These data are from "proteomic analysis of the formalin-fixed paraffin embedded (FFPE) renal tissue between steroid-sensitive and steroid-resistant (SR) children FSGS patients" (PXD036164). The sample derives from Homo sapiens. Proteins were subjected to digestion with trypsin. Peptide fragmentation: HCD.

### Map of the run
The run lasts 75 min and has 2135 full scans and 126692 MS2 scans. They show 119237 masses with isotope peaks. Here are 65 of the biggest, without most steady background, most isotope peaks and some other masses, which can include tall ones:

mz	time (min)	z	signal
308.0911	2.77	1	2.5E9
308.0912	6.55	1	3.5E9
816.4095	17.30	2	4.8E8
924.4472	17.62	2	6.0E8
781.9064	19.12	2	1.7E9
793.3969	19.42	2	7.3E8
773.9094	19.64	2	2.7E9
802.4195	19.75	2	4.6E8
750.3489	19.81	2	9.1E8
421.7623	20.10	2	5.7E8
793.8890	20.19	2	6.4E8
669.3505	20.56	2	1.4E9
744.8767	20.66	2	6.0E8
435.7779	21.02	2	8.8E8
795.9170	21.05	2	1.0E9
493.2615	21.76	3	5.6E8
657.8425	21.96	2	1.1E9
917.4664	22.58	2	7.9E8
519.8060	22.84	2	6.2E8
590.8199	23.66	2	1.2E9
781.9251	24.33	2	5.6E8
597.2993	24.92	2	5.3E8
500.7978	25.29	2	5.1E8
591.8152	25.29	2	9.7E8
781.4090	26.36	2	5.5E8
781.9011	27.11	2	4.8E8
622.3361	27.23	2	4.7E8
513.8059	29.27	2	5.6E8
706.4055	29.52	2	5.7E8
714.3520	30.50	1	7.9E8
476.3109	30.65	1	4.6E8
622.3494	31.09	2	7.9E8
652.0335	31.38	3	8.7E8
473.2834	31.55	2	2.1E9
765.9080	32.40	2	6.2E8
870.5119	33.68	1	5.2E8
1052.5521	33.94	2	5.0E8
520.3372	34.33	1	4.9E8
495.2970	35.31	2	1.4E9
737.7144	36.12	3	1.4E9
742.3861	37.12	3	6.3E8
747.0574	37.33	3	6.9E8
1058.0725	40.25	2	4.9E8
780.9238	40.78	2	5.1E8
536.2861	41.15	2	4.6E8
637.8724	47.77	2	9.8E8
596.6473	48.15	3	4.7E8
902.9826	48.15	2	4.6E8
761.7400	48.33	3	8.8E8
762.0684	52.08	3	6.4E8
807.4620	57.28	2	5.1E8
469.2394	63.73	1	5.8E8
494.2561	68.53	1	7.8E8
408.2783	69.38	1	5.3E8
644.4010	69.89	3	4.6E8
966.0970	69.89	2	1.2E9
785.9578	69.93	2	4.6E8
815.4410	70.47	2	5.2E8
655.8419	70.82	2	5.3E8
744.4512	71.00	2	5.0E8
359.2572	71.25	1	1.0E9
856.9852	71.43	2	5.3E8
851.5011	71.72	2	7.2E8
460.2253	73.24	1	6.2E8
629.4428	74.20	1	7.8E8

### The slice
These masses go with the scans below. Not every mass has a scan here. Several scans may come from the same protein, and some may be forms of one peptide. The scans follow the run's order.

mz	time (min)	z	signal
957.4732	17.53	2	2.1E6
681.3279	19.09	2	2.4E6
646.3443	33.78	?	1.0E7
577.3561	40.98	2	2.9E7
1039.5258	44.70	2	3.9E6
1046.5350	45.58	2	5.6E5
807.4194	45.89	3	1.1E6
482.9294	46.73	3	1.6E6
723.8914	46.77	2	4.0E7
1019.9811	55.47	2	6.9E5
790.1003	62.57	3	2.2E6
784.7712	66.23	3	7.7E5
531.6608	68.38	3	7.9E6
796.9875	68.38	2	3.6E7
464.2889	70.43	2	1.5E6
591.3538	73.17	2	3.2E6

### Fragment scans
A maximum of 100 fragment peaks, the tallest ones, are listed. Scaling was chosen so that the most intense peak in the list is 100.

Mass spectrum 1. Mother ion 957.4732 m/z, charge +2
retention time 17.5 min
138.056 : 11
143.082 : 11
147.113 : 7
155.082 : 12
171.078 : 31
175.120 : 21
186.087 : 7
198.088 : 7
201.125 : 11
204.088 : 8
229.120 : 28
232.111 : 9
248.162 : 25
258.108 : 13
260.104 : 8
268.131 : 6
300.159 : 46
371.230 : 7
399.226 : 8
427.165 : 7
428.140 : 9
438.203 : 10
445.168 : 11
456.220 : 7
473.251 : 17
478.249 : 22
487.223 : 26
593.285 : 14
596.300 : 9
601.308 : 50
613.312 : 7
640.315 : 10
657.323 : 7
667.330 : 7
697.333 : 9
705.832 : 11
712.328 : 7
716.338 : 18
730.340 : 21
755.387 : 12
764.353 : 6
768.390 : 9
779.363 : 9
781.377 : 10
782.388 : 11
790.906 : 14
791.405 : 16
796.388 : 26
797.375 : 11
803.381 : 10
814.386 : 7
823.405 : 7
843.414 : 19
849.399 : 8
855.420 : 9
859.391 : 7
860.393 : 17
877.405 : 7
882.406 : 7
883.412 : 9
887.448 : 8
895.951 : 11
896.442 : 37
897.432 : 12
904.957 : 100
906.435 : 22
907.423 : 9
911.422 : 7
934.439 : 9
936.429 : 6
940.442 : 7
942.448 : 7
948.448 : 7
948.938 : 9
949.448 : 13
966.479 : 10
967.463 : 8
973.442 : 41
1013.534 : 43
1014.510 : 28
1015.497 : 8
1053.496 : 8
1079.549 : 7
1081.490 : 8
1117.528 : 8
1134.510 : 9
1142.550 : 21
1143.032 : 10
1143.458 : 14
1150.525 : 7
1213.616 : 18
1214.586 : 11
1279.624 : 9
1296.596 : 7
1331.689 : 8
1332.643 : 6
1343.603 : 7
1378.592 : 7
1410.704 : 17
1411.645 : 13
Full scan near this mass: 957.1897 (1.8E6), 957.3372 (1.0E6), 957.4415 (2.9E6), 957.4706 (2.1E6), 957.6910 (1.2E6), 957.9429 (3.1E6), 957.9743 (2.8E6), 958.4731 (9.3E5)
Explained peaks: y1 +K 147.113, y2 +T 248.162, y4 +TE 478.249, y5 +D 593.285, y6 +H 730.340, y7 +I 843.414, y9 +GI 1013.534, y11 +AE 1213.616, b2 +VE 229.120, b3 +A 300.159, b4 +V 399.226, y6-H2O 712.328, b8-H2O 883.412, b10-H2O 1053.496, a2 201.125, a4 371.230, internal-AEG 258.108
Likeliest peptide: VEAVNM(+57.02)AEGIIHDTETK
Confidence in the match: 0.75
Not ruled out: none found

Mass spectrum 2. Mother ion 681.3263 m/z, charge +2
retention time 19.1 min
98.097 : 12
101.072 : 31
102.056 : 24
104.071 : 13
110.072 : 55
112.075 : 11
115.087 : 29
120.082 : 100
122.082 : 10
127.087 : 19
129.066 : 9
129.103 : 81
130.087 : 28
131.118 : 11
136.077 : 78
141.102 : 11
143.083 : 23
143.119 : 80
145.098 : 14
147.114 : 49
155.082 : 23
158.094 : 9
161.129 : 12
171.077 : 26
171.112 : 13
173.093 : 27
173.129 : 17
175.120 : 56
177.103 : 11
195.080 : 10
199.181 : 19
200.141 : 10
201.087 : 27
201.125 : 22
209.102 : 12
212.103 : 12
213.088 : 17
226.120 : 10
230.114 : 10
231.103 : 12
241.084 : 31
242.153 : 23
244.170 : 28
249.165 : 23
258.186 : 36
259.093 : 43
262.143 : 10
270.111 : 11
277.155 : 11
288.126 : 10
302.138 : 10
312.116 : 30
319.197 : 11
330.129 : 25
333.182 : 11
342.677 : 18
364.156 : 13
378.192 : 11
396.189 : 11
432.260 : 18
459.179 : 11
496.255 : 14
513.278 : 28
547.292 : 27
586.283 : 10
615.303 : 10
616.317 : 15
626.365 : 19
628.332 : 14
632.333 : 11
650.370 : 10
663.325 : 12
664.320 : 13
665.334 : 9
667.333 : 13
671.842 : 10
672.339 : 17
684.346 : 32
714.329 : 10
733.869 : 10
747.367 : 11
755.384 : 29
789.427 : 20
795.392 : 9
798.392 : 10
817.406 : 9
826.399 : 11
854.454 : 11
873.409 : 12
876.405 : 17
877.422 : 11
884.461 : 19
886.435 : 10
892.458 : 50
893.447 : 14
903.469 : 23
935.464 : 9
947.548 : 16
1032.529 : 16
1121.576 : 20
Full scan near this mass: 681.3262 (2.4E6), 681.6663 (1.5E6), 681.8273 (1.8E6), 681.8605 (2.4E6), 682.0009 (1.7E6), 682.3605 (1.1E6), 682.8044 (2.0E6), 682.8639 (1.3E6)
Explained peaks: y1 +K 147.114, y3 +TA 319.197, y5 +GH 513.278, y6 +L 626.365, y7 +Y 789.427, y8 +N 903.469, y9 +E 1032.529, b2 +(+27.99)-ET 259.093, b3 +A 330.129, b4 +E 459.179, y1-H2O 129.103, y1-NH3 130.087, y2-H2O 200.141, y2-NH3 201.125, y5-NH3 496.255, y8-NH3 886.435, b2-H2O 241.084, b3-H2O 312.116, a3 302.138, E immonium 102.056, H immonium 110.072, Y immonium 136.077
Likeliest peptide: (+27.99)-ETAENYLGHTAK
Confidence in the match: 0.80
Not ruled out: none found

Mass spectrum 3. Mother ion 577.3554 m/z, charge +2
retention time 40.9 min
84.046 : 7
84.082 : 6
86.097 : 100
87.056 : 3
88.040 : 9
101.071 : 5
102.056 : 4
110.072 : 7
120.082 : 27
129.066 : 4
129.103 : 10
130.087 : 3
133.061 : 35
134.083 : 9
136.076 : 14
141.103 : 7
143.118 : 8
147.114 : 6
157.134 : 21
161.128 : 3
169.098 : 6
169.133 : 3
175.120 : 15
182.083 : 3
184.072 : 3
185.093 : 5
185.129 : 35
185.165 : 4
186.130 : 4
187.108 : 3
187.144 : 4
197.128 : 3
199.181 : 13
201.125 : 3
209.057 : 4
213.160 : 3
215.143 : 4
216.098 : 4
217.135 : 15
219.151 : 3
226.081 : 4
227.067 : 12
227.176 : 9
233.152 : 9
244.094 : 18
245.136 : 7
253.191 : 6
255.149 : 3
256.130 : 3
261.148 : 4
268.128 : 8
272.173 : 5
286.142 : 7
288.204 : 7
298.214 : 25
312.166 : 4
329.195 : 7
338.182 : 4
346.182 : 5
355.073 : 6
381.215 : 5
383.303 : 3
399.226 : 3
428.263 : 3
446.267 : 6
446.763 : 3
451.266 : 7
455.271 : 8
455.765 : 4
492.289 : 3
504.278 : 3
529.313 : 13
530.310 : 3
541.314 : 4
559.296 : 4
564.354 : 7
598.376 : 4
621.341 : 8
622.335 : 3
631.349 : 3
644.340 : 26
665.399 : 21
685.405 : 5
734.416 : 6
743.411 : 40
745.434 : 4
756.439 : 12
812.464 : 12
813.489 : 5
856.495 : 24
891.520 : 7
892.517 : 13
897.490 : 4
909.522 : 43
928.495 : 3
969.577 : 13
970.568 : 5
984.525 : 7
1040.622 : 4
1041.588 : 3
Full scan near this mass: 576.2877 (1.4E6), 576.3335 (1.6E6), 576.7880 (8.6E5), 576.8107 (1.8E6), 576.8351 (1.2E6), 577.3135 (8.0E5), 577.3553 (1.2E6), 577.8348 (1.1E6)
Explained peaks: y1 +R 175.120, y2 +P 272.173, y3 +G 329.195, y4 +V 428.263, y5 +T 529.313, y6 +D 644.340, y7 +V 743.411, y8 +L 856.495, y9 +L 969.577, y10 +A 1040.622, b2 +LA 185.129, b3 +L 298.214, y2-NH3 255.149, y3-NH3 312.166, a2 157.134, L/I immonium 86.097, D immonium 88.040
Likeliest peptide: LALLVDTVGPR
Confidence in the match: 0.99
Not ruled out: none found
Probable second peptide in the scan: DQPFTILYR, charge 2, m/z 576.81; its peaks: b2 244.094, y2 338.182, y3 451.266, y4 564.354, y5 665.399, y7 909.522

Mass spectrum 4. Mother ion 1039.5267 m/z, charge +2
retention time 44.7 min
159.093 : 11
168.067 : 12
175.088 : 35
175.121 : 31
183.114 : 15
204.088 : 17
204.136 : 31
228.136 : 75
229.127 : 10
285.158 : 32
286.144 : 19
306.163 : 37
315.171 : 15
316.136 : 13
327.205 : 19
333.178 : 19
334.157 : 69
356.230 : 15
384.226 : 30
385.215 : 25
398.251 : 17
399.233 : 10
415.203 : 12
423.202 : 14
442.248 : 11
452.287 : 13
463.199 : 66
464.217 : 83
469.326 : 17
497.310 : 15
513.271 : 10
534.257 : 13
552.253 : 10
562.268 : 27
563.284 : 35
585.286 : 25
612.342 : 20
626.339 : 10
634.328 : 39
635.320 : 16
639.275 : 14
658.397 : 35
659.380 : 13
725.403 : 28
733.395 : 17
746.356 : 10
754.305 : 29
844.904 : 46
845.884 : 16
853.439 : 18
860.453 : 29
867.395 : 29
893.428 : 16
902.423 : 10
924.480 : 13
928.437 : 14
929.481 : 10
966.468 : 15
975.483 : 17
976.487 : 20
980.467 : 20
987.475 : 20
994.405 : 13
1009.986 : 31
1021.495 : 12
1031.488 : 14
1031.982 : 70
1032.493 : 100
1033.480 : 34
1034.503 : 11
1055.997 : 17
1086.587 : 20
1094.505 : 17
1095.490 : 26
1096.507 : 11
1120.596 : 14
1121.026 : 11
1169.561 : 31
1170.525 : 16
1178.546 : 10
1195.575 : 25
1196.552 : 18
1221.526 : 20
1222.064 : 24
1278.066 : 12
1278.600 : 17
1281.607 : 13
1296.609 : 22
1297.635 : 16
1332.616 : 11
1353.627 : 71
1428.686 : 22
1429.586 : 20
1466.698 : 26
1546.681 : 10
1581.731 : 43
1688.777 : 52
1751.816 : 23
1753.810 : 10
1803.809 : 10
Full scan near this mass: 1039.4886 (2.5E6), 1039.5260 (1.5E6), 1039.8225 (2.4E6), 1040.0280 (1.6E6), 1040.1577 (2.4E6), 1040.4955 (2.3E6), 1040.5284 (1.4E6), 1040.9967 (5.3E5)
Explained peaks: y2 +GK 204.136, y3 +E 333.178, y4 +M 464.217, y5 +V 563.284, y6 +A 634.328, y7 +V 733.395, y8 +C(+57.02) 893.428, y9 +S 980.467, y10 +N 1094.505, y12 +TT 1296.609, y13 +G 1353.627, y14 +L 1466.698, y15 +D 1581.731, y17 +GI 1751.816, y19^2 +VV 975.483, b3 +GAV 228.136, b4 +V 327.205, b5 +G 384.226, b6 +I 497.310, b7 +D 612.342, y3-H2O 315.171, y11-NH3 1178.546, y12-H2O 1278.600, a5 356.230, internal-GID 286.144
Likeliest peptide: GAVVGIDLGTTNSC(+57.02)VAVMEGK
Confidence in the match: 0.99
Not ruled out: none found
Probable second peptide in the scan: FWEVISDEHGIDPTGTYHGDSDLQLER, charge 3, m/z 1039.49; its peaks: y1 175.121, b2 334.157, b3 463.199, b4 562.268, y5 658.397, y7 860.453, y10 1169.561

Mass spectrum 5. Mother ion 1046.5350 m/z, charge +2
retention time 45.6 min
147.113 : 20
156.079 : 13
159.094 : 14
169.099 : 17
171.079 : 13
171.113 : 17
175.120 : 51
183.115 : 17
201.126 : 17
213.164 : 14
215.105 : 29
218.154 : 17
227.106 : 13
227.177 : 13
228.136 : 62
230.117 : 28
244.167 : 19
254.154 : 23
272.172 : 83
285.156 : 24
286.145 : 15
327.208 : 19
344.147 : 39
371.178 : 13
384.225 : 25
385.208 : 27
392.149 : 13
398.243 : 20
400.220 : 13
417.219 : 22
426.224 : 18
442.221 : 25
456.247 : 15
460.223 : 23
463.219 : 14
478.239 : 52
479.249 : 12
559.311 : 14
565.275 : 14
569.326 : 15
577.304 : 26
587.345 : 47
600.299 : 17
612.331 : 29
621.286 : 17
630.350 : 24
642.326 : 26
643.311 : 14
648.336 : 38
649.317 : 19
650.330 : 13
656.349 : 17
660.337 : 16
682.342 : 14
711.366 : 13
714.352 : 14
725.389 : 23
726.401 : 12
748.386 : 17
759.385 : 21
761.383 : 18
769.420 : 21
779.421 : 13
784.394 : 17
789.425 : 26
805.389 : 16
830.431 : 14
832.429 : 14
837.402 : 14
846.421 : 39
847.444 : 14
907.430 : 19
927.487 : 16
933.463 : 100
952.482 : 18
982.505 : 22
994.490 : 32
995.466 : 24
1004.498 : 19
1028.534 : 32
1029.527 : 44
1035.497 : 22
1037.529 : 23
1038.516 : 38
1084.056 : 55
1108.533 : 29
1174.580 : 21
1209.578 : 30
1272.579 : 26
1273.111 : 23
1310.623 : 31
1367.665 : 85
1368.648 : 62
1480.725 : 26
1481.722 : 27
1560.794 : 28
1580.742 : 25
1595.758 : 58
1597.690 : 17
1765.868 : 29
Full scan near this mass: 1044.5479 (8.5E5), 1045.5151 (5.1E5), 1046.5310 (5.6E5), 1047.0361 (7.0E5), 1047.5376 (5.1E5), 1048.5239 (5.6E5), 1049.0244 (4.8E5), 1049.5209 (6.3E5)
Explained peaks: y2 +GK(+14.02) 218.154, y4 +ME 478.239, y5 +V 577.304, y6 +A 648.336, y8 +C(+57.02)V 907.430, y9 +S 994.490, y10 +N 1108.533, y11 +T 1209.578, y12 +T 1310.623, y13 +G 1367.665, y14 +L 1480.725, y15 +D 1595.758, y17 +GI 1765.868, y19^2 +VV 982.505, b3 +GAV 228.136, b4 +V 327.208, b5 +G 384.225, b7 +ID 612.331, y2-NH3 201.126, y4-H2O 460.223, y16-NH3^2 846.421, parent-H2O^2 1037.529, internal-GID 286.145, y14 M+1 1481.722
Likeliest peptide: GAVVGIDLGTTNSC(+57.02)VAVMEGK(+14.02)
Confidence in the match: 0.45
Not ruled out: GAVVGIDLGTTNSC(+57.02)VAVME(+14.02)GK (0.30)
These differ only in where the modification sits.

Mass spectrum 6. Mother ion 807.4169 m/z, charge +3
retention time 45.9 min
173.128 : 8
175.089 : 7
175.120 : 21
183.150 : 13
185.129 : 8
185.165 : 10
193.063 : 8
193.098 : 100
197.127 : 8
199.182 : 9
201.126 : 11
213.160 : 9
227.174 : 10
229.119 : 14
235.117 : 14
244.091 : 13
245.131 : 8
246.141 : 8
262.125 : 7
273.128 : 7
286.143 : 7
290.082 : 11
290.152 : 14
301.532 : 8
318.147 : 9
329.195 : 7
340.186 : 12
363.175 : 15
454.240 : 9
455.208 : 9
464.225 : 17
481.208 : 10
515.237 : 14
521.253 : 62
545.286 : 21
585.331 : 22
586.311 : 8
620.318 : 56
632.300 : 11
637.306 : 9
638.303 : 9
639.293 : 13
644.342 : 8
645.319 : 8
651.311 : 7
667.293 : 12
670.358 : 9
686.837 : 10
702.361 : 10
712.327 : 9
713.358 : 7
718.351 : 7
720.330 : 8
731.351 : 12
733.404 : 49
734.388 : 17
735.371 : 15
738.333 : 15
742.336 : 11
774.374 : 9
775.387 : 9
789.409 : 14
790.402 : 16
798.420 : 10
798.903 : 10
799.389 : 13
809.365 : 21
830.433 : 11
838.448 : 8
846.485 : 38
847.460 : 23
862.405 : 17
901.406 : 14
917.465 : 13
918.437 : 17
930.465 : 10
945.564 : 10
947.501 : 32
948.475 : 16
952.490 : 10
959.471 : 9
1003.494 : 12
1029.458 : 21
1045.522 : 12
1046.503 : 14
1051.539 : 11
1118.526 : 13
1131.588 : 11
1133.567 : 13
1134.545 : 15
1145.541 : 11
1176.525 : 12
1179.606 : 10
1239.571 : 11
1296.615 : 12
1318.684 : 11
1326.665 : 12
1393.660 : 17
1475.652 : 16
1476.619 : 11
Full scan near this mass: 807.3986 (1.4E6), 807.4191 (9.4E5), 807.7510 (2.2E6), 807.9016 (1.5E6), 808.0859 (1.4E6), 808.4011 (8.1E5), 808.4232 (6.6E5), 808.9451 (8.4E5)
Explained peaks: y1 +R 175.120, y4 +GMT 464.225, y5 +G 521.253, y6 +V 620.318, y7 +L 733.404, y8 +I 846.485, y9 +V 945.564, y16^2 838.448, b11 1176.525, b12^2 +I 645.319, b14 +GE 1475.652, b14^2 738.333, a2 175.089
Likeliest peptide: AMQDAEVSK(+14.02)SDIGEVILVGGMTR
Confidence in the match: 0.25
Not ruled out: AMQDAEVSKSD(+14.02)IGEVILVGGMTR (0.10)
These differ only in where the modification sits.

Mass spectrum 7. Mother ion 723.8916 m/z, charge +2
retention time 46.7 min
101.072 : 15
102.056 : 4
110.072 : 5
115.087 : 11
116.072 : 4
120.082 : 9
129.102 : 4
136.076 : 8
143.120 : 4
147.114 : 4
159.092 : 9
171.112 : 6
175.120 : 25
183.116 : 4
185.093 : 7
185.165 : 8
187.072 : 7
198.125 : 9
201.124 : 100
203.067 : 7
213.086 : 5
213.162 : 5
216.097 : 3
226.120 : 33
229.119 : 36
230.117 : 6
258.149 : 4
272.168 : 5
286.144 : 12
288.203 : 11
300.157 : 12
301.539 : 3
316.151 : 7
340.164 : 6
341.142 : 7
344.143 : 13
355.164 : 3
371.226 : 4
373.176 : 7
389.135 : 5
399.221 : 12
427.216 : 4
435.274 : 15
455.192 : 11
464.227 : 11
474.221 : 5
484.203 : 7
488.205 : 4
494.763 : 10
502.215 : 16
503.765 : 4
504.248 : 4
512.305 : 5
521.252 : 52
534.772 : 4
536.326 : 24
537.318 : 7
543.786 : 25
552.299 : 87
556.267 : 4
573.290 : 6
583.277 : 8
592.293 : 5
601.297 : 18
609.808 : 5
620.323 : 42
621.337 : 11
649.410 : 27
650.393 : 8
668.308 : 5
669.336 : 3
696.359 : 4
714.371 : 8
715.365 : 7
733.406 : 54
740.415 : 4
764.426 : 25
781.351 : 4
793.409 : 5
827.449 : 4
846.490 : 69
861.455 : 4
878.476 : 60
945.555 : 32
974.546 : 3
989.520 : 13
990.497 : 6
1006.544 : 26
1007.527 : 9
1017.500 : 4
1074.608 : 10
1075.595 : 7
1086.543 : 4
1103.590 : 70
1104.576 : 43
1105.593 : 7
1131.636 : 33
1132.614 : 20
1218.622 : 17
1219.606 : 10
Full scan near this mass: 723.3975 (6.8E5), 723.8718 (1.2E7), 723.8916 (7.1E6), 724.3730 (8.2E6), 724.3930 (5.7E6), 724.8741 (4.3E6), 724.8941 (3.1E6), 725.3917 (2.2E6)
Explained peaks: y1 +R 175.120, y4 +GMT 464.227, y5 +G 521.252, y6 +V 620.323, y7 +L 733.406, y8 +I 846.490, y9 +V 945.555, y10 +E 1074.608, y11 +G 1131.636, b2 +SD 203.067, b3 +I 316.151, b4 +G 373.176, b5 +E 502.215, b7 +VI 714.371, b8 +L 827.449, b4-H2O 355.164, b5-H2O 484.203, b6-H2O 583.277, b7-H2O 696.359, a5 474.221, parent-NH3^2 715.365, internal-DIG 286.144, internal-IGE 300.157, E immonium 102.056
Likeliest peptide: SDIGEVILVGGMTR
Confidence in the match: 0.99
Not ruled out: none found

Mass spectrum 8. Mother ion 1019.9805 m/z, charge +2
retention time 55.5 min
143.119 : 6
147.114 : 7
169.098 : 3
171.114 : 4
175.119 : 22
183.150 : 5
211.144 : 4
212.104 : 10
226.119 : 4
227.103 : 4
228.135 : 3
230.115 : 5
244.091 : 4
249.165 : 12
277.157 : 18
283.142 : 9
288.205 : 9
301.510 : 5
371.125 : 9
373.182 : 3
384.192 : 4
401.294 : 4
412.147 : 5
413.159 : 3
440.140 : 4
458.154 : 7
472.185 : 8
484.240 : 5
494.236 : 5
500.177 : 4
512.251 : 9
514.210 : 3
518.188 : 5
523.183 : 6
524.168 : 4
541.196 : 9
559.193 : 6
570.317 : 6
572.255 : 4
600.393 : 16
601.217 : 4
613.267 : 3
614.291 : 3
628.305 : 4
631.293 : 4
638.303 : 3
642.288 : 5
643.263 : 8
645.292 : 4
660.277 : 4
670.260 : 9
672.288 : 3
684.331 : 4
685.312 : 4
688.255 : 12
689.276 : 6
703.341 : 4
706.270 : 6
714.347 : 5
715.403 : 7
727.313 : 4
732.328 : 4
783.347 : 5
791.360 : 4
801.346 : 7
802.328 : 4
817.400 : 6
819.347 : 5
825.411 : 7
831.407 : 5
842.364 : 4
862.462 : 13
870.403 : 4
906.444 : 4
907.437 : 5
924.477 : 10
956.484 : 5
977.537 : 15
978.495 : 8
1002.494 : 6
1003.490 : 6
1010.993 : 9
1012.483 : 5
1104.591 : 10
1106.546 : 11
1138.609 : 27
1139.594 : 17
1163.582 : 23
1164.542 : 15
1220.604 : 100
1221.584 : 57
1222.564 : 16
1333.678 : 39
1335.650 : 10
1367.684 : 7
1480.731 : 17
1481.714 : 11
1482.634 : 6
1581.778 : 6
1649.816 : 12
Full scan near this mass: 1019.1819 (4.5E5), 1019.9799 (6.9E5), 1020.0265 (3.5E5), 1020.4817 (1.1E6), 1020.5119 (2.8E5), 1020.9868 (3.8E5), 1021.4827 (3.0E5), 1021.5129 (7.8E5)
Explained peaks: y1 +R 175.119, y2 +L 288.205, y3 +L 401.294, y5 +QA 600.393, y6 +D 715.403, y7 +F 862.462, y9 +ED 1106.546, y10 +G 1163.582, y11 +G 1220.604, y12 +L 1333.678, y13 +F 1480.731, y14 +T 1581.778, b5 458.154, b6 +T 559.193, b7 +F 706.270, b8 +L 819.347, b5-H2O 440.140, b6-H2O 541.196, b7-H2O 688.255, b8-H2O 801.346, b8-NH3 802.328, a8 791.360, internal-LGG 228.135
Likeliest peptide: STN(-17.03)GDTFLGGEDFDQALLR
Confidence in the match: 0.70
Not ruled out: none found

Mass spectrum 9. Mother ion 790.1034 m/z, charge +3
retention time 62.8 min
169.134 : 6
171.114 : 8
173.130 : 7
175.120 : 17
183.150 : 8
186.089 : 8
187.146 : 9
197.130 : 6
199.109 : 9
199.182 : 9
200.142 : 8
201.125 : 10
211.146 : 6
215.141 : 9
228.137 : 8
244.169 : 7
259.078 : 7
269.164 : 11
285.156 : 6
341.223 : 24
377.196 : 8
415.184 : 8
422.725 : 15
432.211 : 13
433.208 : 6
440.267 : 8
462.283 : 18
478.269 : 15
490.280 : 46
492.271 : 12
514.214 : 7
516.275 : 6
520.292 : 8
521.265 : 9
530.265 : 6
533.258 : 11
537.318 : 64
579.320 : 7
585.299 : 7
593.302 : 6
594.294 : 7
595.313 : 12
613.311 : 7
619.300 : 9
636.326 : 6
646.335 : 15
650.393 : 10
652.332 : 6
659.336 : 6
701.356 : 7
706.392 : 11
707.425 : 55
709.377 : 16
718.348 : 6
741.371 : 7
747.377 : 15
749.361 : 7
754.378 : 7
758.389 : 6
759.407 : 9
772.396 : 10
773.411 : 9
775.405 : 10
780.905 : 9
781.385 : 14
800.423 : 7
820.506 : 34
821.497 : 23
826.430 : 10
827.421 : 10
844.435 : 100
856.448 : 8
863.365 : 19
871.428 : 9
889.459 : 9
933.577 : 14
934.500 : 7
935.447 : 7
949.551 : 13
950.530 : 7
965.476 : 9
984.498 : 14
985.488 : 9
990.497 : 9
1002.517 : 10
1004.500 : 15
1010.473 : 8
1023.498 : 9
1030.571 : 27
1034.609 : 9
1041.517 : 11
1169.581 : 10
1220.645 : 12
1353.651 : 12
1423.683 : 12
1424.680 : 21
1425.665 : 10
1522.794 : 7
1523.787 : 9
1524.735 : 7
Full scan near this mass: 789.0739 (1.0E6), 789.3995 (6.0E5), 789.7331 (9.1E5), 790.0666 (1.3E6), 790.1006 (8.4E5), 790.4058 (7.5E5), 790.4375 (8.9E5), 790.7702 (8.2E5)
Explained peaks: y1 +R 175.120, y4 +PAP 440.267, y5 +P 537.318, y5^2 269.164, y6 +I 650.393, y7 +G 707.425, y8 +I 820.506, y9 +L 933.577, b9 1002.517, b10^2 +G 530.265, b11^2 +Q 594.294, b13^2 +FT 718.348, y5-NH3 520.292, b2-H2O 259.078, b9-H2O 984.498, b9-NH3 985.488, b10-H2O 1041.517, b10-H2O^2 521.265, b11-H2O 1169.581, b11-H2O^2 585.299
Likeliest peptide: EM(+15.99)AGDNK(+14.02)LLGQFTLIGIPPAPR
Confidence in the match: 0.30
Not ruled out: EM(+15.99)AGD(+14.02)NKLLGQFTLIGIPPAPR (0.10)
These differ only in where the modification sits.

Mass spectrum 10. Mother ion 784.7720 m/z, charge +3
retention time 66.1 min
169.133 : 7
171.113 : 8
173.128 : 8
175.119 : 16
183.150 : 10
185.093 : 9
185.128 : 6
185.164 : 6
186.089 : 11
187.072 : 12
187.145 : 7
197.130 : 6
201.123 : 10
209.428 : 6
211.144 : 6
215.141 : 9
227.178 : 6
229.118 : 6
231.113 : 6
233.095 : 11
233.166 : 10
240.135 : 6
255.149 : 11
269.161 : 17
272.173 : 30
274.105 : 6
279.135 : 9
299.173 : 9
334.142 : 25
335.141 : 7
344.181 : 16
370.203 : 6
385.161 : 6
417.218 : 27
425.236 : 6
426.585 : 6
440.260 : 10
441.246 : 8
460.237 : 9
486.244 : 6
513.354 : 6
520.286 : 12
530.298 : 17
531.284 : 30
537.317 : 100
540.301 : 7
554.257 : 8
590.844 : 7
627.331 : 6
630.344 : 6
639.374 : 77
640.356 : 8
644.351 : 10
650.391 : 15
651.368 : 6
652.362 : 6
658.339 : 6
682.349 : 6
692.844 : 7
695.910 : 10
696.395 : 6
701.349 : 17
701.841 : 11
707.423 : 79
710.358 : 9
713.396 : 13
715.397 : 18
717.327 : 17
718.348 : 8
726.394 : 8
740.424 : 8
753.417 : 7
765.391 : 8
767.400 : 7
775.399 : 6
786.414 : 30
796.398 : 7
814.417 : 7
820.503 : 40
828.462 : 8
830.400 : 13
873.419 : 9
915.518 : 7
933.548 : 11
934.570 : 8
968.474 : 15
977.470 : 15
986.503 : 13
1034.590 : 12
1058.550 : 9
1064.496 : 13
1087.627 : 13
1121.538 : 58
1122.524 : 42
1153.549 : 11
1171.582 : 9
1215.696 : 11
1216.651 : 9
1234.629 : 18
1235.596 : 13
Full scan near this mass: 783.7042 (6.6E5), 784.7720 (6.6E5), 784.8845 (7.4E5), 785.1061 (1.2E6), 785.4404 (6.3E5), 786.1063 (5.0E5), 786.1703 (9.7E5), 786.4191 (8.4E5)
Explained peaks: y1 +R 175.119, y2 +P 272.173, y4 +PA 440.260, y5 +P 537.317, y5^2 269.161, y6 +I 650.391, y7 +G 707.423, y8 +I 820.503, b8 873.419, b9 +L 986.503, b11 +GQ 1171.582, b13^2 +FT 710.358, y2-NH3 255.149, y5-NH3 520.286, b9-H2O 968.474, b11-H2O 1153.549, b13-H2O^2 701.349, b13-NH3^2 701.841, b15-H2O^2 814.417, a2 233.095, internal-LGQ 299.173
Likeliest peptide: EMAGDNK(+14.02)LLGQFTLIGIPPAPR
Confidence in the match: 0.45
Not ruled out: E(+14.02)MAGDNKLLGQFTLIGIPPAPR (0.25); EMAGD(+14.02)NKLLGQFTLIGIPPAPR (0.15)
These differ only in where the modification sits.

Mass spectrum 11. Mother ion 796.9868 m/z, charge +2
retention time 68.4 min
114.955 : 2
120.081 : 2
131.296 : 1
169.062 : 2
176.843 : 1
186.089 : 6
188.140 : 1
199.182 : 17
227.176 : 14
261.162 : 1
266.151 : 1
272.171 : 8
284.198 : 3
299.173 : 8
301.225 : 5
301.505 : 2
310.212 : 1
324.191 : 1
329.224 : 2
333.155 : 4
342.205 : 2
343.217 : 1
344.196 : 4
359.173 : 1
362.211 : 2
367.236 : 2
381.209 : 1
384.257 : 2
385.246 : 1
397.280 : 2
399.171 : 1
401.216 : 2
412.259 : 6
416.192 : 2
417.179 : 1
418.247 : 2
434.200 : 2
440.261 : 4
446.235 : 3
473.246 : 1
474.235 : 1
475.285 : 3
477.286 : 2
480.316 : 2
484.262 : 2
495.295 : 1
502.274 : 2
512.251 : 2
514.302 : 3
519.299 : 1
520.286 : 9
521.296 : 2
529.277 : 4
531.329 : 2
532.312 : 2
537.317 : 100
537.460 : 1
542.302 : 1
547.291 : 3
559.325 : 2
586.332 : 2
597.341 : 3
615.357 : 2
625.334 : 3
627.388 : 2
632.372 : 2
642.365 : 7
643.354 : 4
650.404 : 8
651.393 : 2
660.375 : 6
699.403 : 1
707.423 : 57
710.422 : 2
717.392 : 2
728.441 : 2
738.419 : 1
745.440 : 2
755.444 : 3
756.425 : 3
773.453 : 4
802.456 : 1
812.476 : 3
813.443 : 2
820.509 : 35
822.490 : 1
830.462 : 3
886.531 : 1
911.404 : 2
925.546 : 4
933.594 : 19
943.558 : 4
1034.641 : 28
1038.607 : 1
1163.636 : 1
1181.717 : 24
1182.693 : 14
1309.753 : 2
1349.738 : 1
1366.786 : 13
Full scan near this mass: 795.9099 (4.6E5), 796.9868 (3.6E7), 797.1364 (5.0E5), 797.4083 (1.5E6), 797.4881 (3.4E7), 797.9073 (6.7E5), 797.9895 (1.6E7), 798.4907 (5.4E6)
Explained peaks: y2 +PR 272.171, y4 +PA 440.261, y5 +P 537.317, y6 +I 650.404, y7 +G 707.423, y8 +I 820.509, y9 +L 933.594, y10 +T 1034.641, y11 +F 1181.717, y12 +Q 1309.753, y13 +G 1366.786, b2 +LL 227.176, b3 +G 284.198, b4 +Q 412.259, b5 +F 559.325, b6 +T 660.375, b7 +L 773.453, b8 +I 886.531, b9 +G 943.558, y5-NH3 520.286, y13-NH3 1349.738, b5-NH3 542.302, b6-H2O 642.365, b6-NH3 643.354, b7-H2O 755.444, b7-NH3 756.425, b9-H2O 925.546, a2 199.182, a5 531.329, internal-GQ 186.089, internal-PPA 266.151, internal-LGQ 299.173, internal-GQF 333.155, internal-FTL-H2O 344.196, internal-FTL 362.211, internal-TLIG 385.246, internal-LIGI 397.280, F immonium 120.081
Likeliest peptide: LLGQFTLIGIPPAPR
Confidence in the match: 0.99
Not ruled out: none found

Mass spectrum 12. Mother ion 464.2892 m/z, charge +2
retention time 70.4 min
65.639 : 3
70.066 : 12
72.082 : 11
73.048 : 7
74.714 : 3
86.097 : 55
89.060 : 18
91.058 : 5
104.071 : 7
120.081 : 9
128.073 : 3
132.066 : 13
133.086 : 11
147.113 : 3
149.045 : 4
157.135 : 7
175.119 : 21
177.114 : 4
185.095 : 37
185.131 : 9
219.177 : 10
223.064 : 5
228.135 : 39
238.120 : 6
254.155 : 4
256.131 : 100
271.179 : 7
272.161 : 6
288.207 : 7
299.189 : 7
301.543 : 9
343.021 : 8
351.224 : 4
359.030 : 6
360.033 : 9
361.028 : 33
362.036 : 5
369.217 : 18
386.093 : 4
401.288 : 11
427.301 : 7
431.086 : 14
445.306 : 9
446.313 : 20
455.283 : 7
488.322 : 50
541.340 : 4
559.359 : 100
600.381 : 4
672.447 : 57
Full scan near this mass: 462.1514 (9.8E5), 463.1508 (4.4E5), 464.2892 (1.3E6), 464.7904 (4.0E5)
Explained peaks: y1 +R 175.119, y2 +I 288.207, y3 +L 401.288, y4 +S 488.322, y5 +A 559.359, y6 +L 672.447, b1 +(+27.99)-V 128.073, b2 +G 185.095, b3 +A 256.131, b4 +L 369.217, y2-NH3 271.179, y5-H2O 541.340, b3-H2O 238.120, a3 228.135, parent-H2O^2 455.283, internal-AL-CO 157.135, internal-AL 185.131, internal-LAS 272.161, V immonium 72.082, L/I immonium 86.097
Likeliest peptide: (+27.99)-VGALASLIR
Confidence in the match: 0.90
Not ruled out: none found

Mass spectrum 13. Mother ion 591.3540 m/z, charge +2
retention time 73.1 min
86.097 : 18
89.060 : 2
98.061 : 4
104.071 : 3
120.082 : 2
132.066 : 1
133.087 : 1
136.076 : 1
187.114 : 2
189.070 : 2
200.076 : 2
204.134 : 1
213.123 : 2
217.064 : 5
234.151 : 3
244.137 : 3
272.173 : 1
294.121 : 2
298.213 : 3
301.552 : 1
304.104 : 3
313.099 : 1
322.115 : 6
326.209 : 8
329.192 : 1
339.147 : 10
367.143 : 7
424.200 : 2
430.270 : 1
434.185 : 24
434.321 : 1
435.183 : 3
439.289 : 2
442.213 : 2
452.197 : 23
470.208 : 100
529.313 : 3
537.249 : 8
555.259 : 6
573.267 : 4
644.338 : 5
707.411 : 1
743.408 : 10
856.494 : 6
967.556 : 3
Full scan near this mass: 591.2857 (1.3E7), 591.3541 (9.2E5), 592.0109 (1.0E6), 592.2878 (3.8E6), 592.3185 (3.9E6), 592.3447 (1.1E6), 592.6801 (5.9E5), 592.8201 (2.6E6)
Compared with scan 3, this peptide measures about 28.00 Da heavier. Shared peaks include that scan's y2, y3, y5, y6, y7 and y8. Moved by the same mass: that scan's b2 to 213.123, b3 to 326.209.
Explained peaks: y2 +PR 272.173, y3 +G 329.192, y5 +TV 529.313, y6 +D 644.338, y7 +V 743.408, y8 +L 856.494, b2 +(+27.99)-LA 213.123, b3 +L 326.209, b4 +L 439.289, a3 298.213, L/I immonium 86.097
Likeliest peptide: (+27.99)-LALLVDTVGPR
Confidence in the match: 0.90
Not ruled out: none found

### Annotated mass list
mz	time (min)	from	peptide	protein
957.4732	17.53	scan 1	VEAVNM(+57.02)AEGIIHDTETK (uncertain)	HSPA9, if the peptide is right
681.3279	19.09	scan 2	(+27.99)-ETAENYLGHTAK (uncertain)	HSPA9, if the peptide is right
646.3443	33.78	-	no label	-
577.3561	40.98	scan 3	LALLVDTVGPR	CPQ
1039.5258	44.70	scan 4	GAVVGIDLGTTNSC(+57.02)VAVMEGK	HSPA9
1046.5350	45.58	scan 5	GAVVGIDLGTTNSC(+57.02)VAVMEGK(+14.02) (only a guess)	HSPA9, if the peptide is right
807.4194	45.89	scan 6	AMQDAEVSK(+14.02)SDIGEVILVGGMTR (only a guess)	HSPA9, if the peptide is right
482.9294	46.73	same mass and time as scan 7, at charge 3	SDIGEVILVGGMTR	HSPA9
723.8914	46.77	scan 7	SDIGEVILVGGMTR	HSPA9
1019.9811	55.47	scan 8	STN(-17.03)GDTFLGGEDFDQALLR (uncertain)	HSPA9, if the peptide is right
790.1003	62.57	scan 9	EM(+15.99)AGDNK(+14.02)LLGQFTLIGIPPAPR (only a guess)	HSPA9, if the peptide is right
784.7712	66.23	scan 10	EMAGDNK(+14.02)LLGQFTLIGIPPAPR (site uncertain)	HSPA9
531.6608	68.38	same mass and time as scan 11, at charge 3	LLGQFTLIGIPPAPR	HSPA9
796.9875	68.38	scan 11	LLGQFTLIGIPPAPR	HSPA9
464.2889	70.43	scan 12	(+27.99)-VGALASLIR	CPQ
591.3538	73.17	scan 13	(+27.99)-LALLVDTVGPR	CPQ

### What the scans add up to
- Scans 3, 12 and 13: 2 peptides of Carboxypeptidase Q (CPQ, Q9Y646). These scans cover residues 67-77 and 197-205 of its 472 residues.
- Scans 4, 7, 10 and 11: 4 peptides of Stress-70 protein, mitochondrial (HSPA9, P38646). These scans cover residues 53-73, 378-391 and 492-513 of its 679 residues. Scans 1, 2, 5, 6, 8 and 9 may belong here too.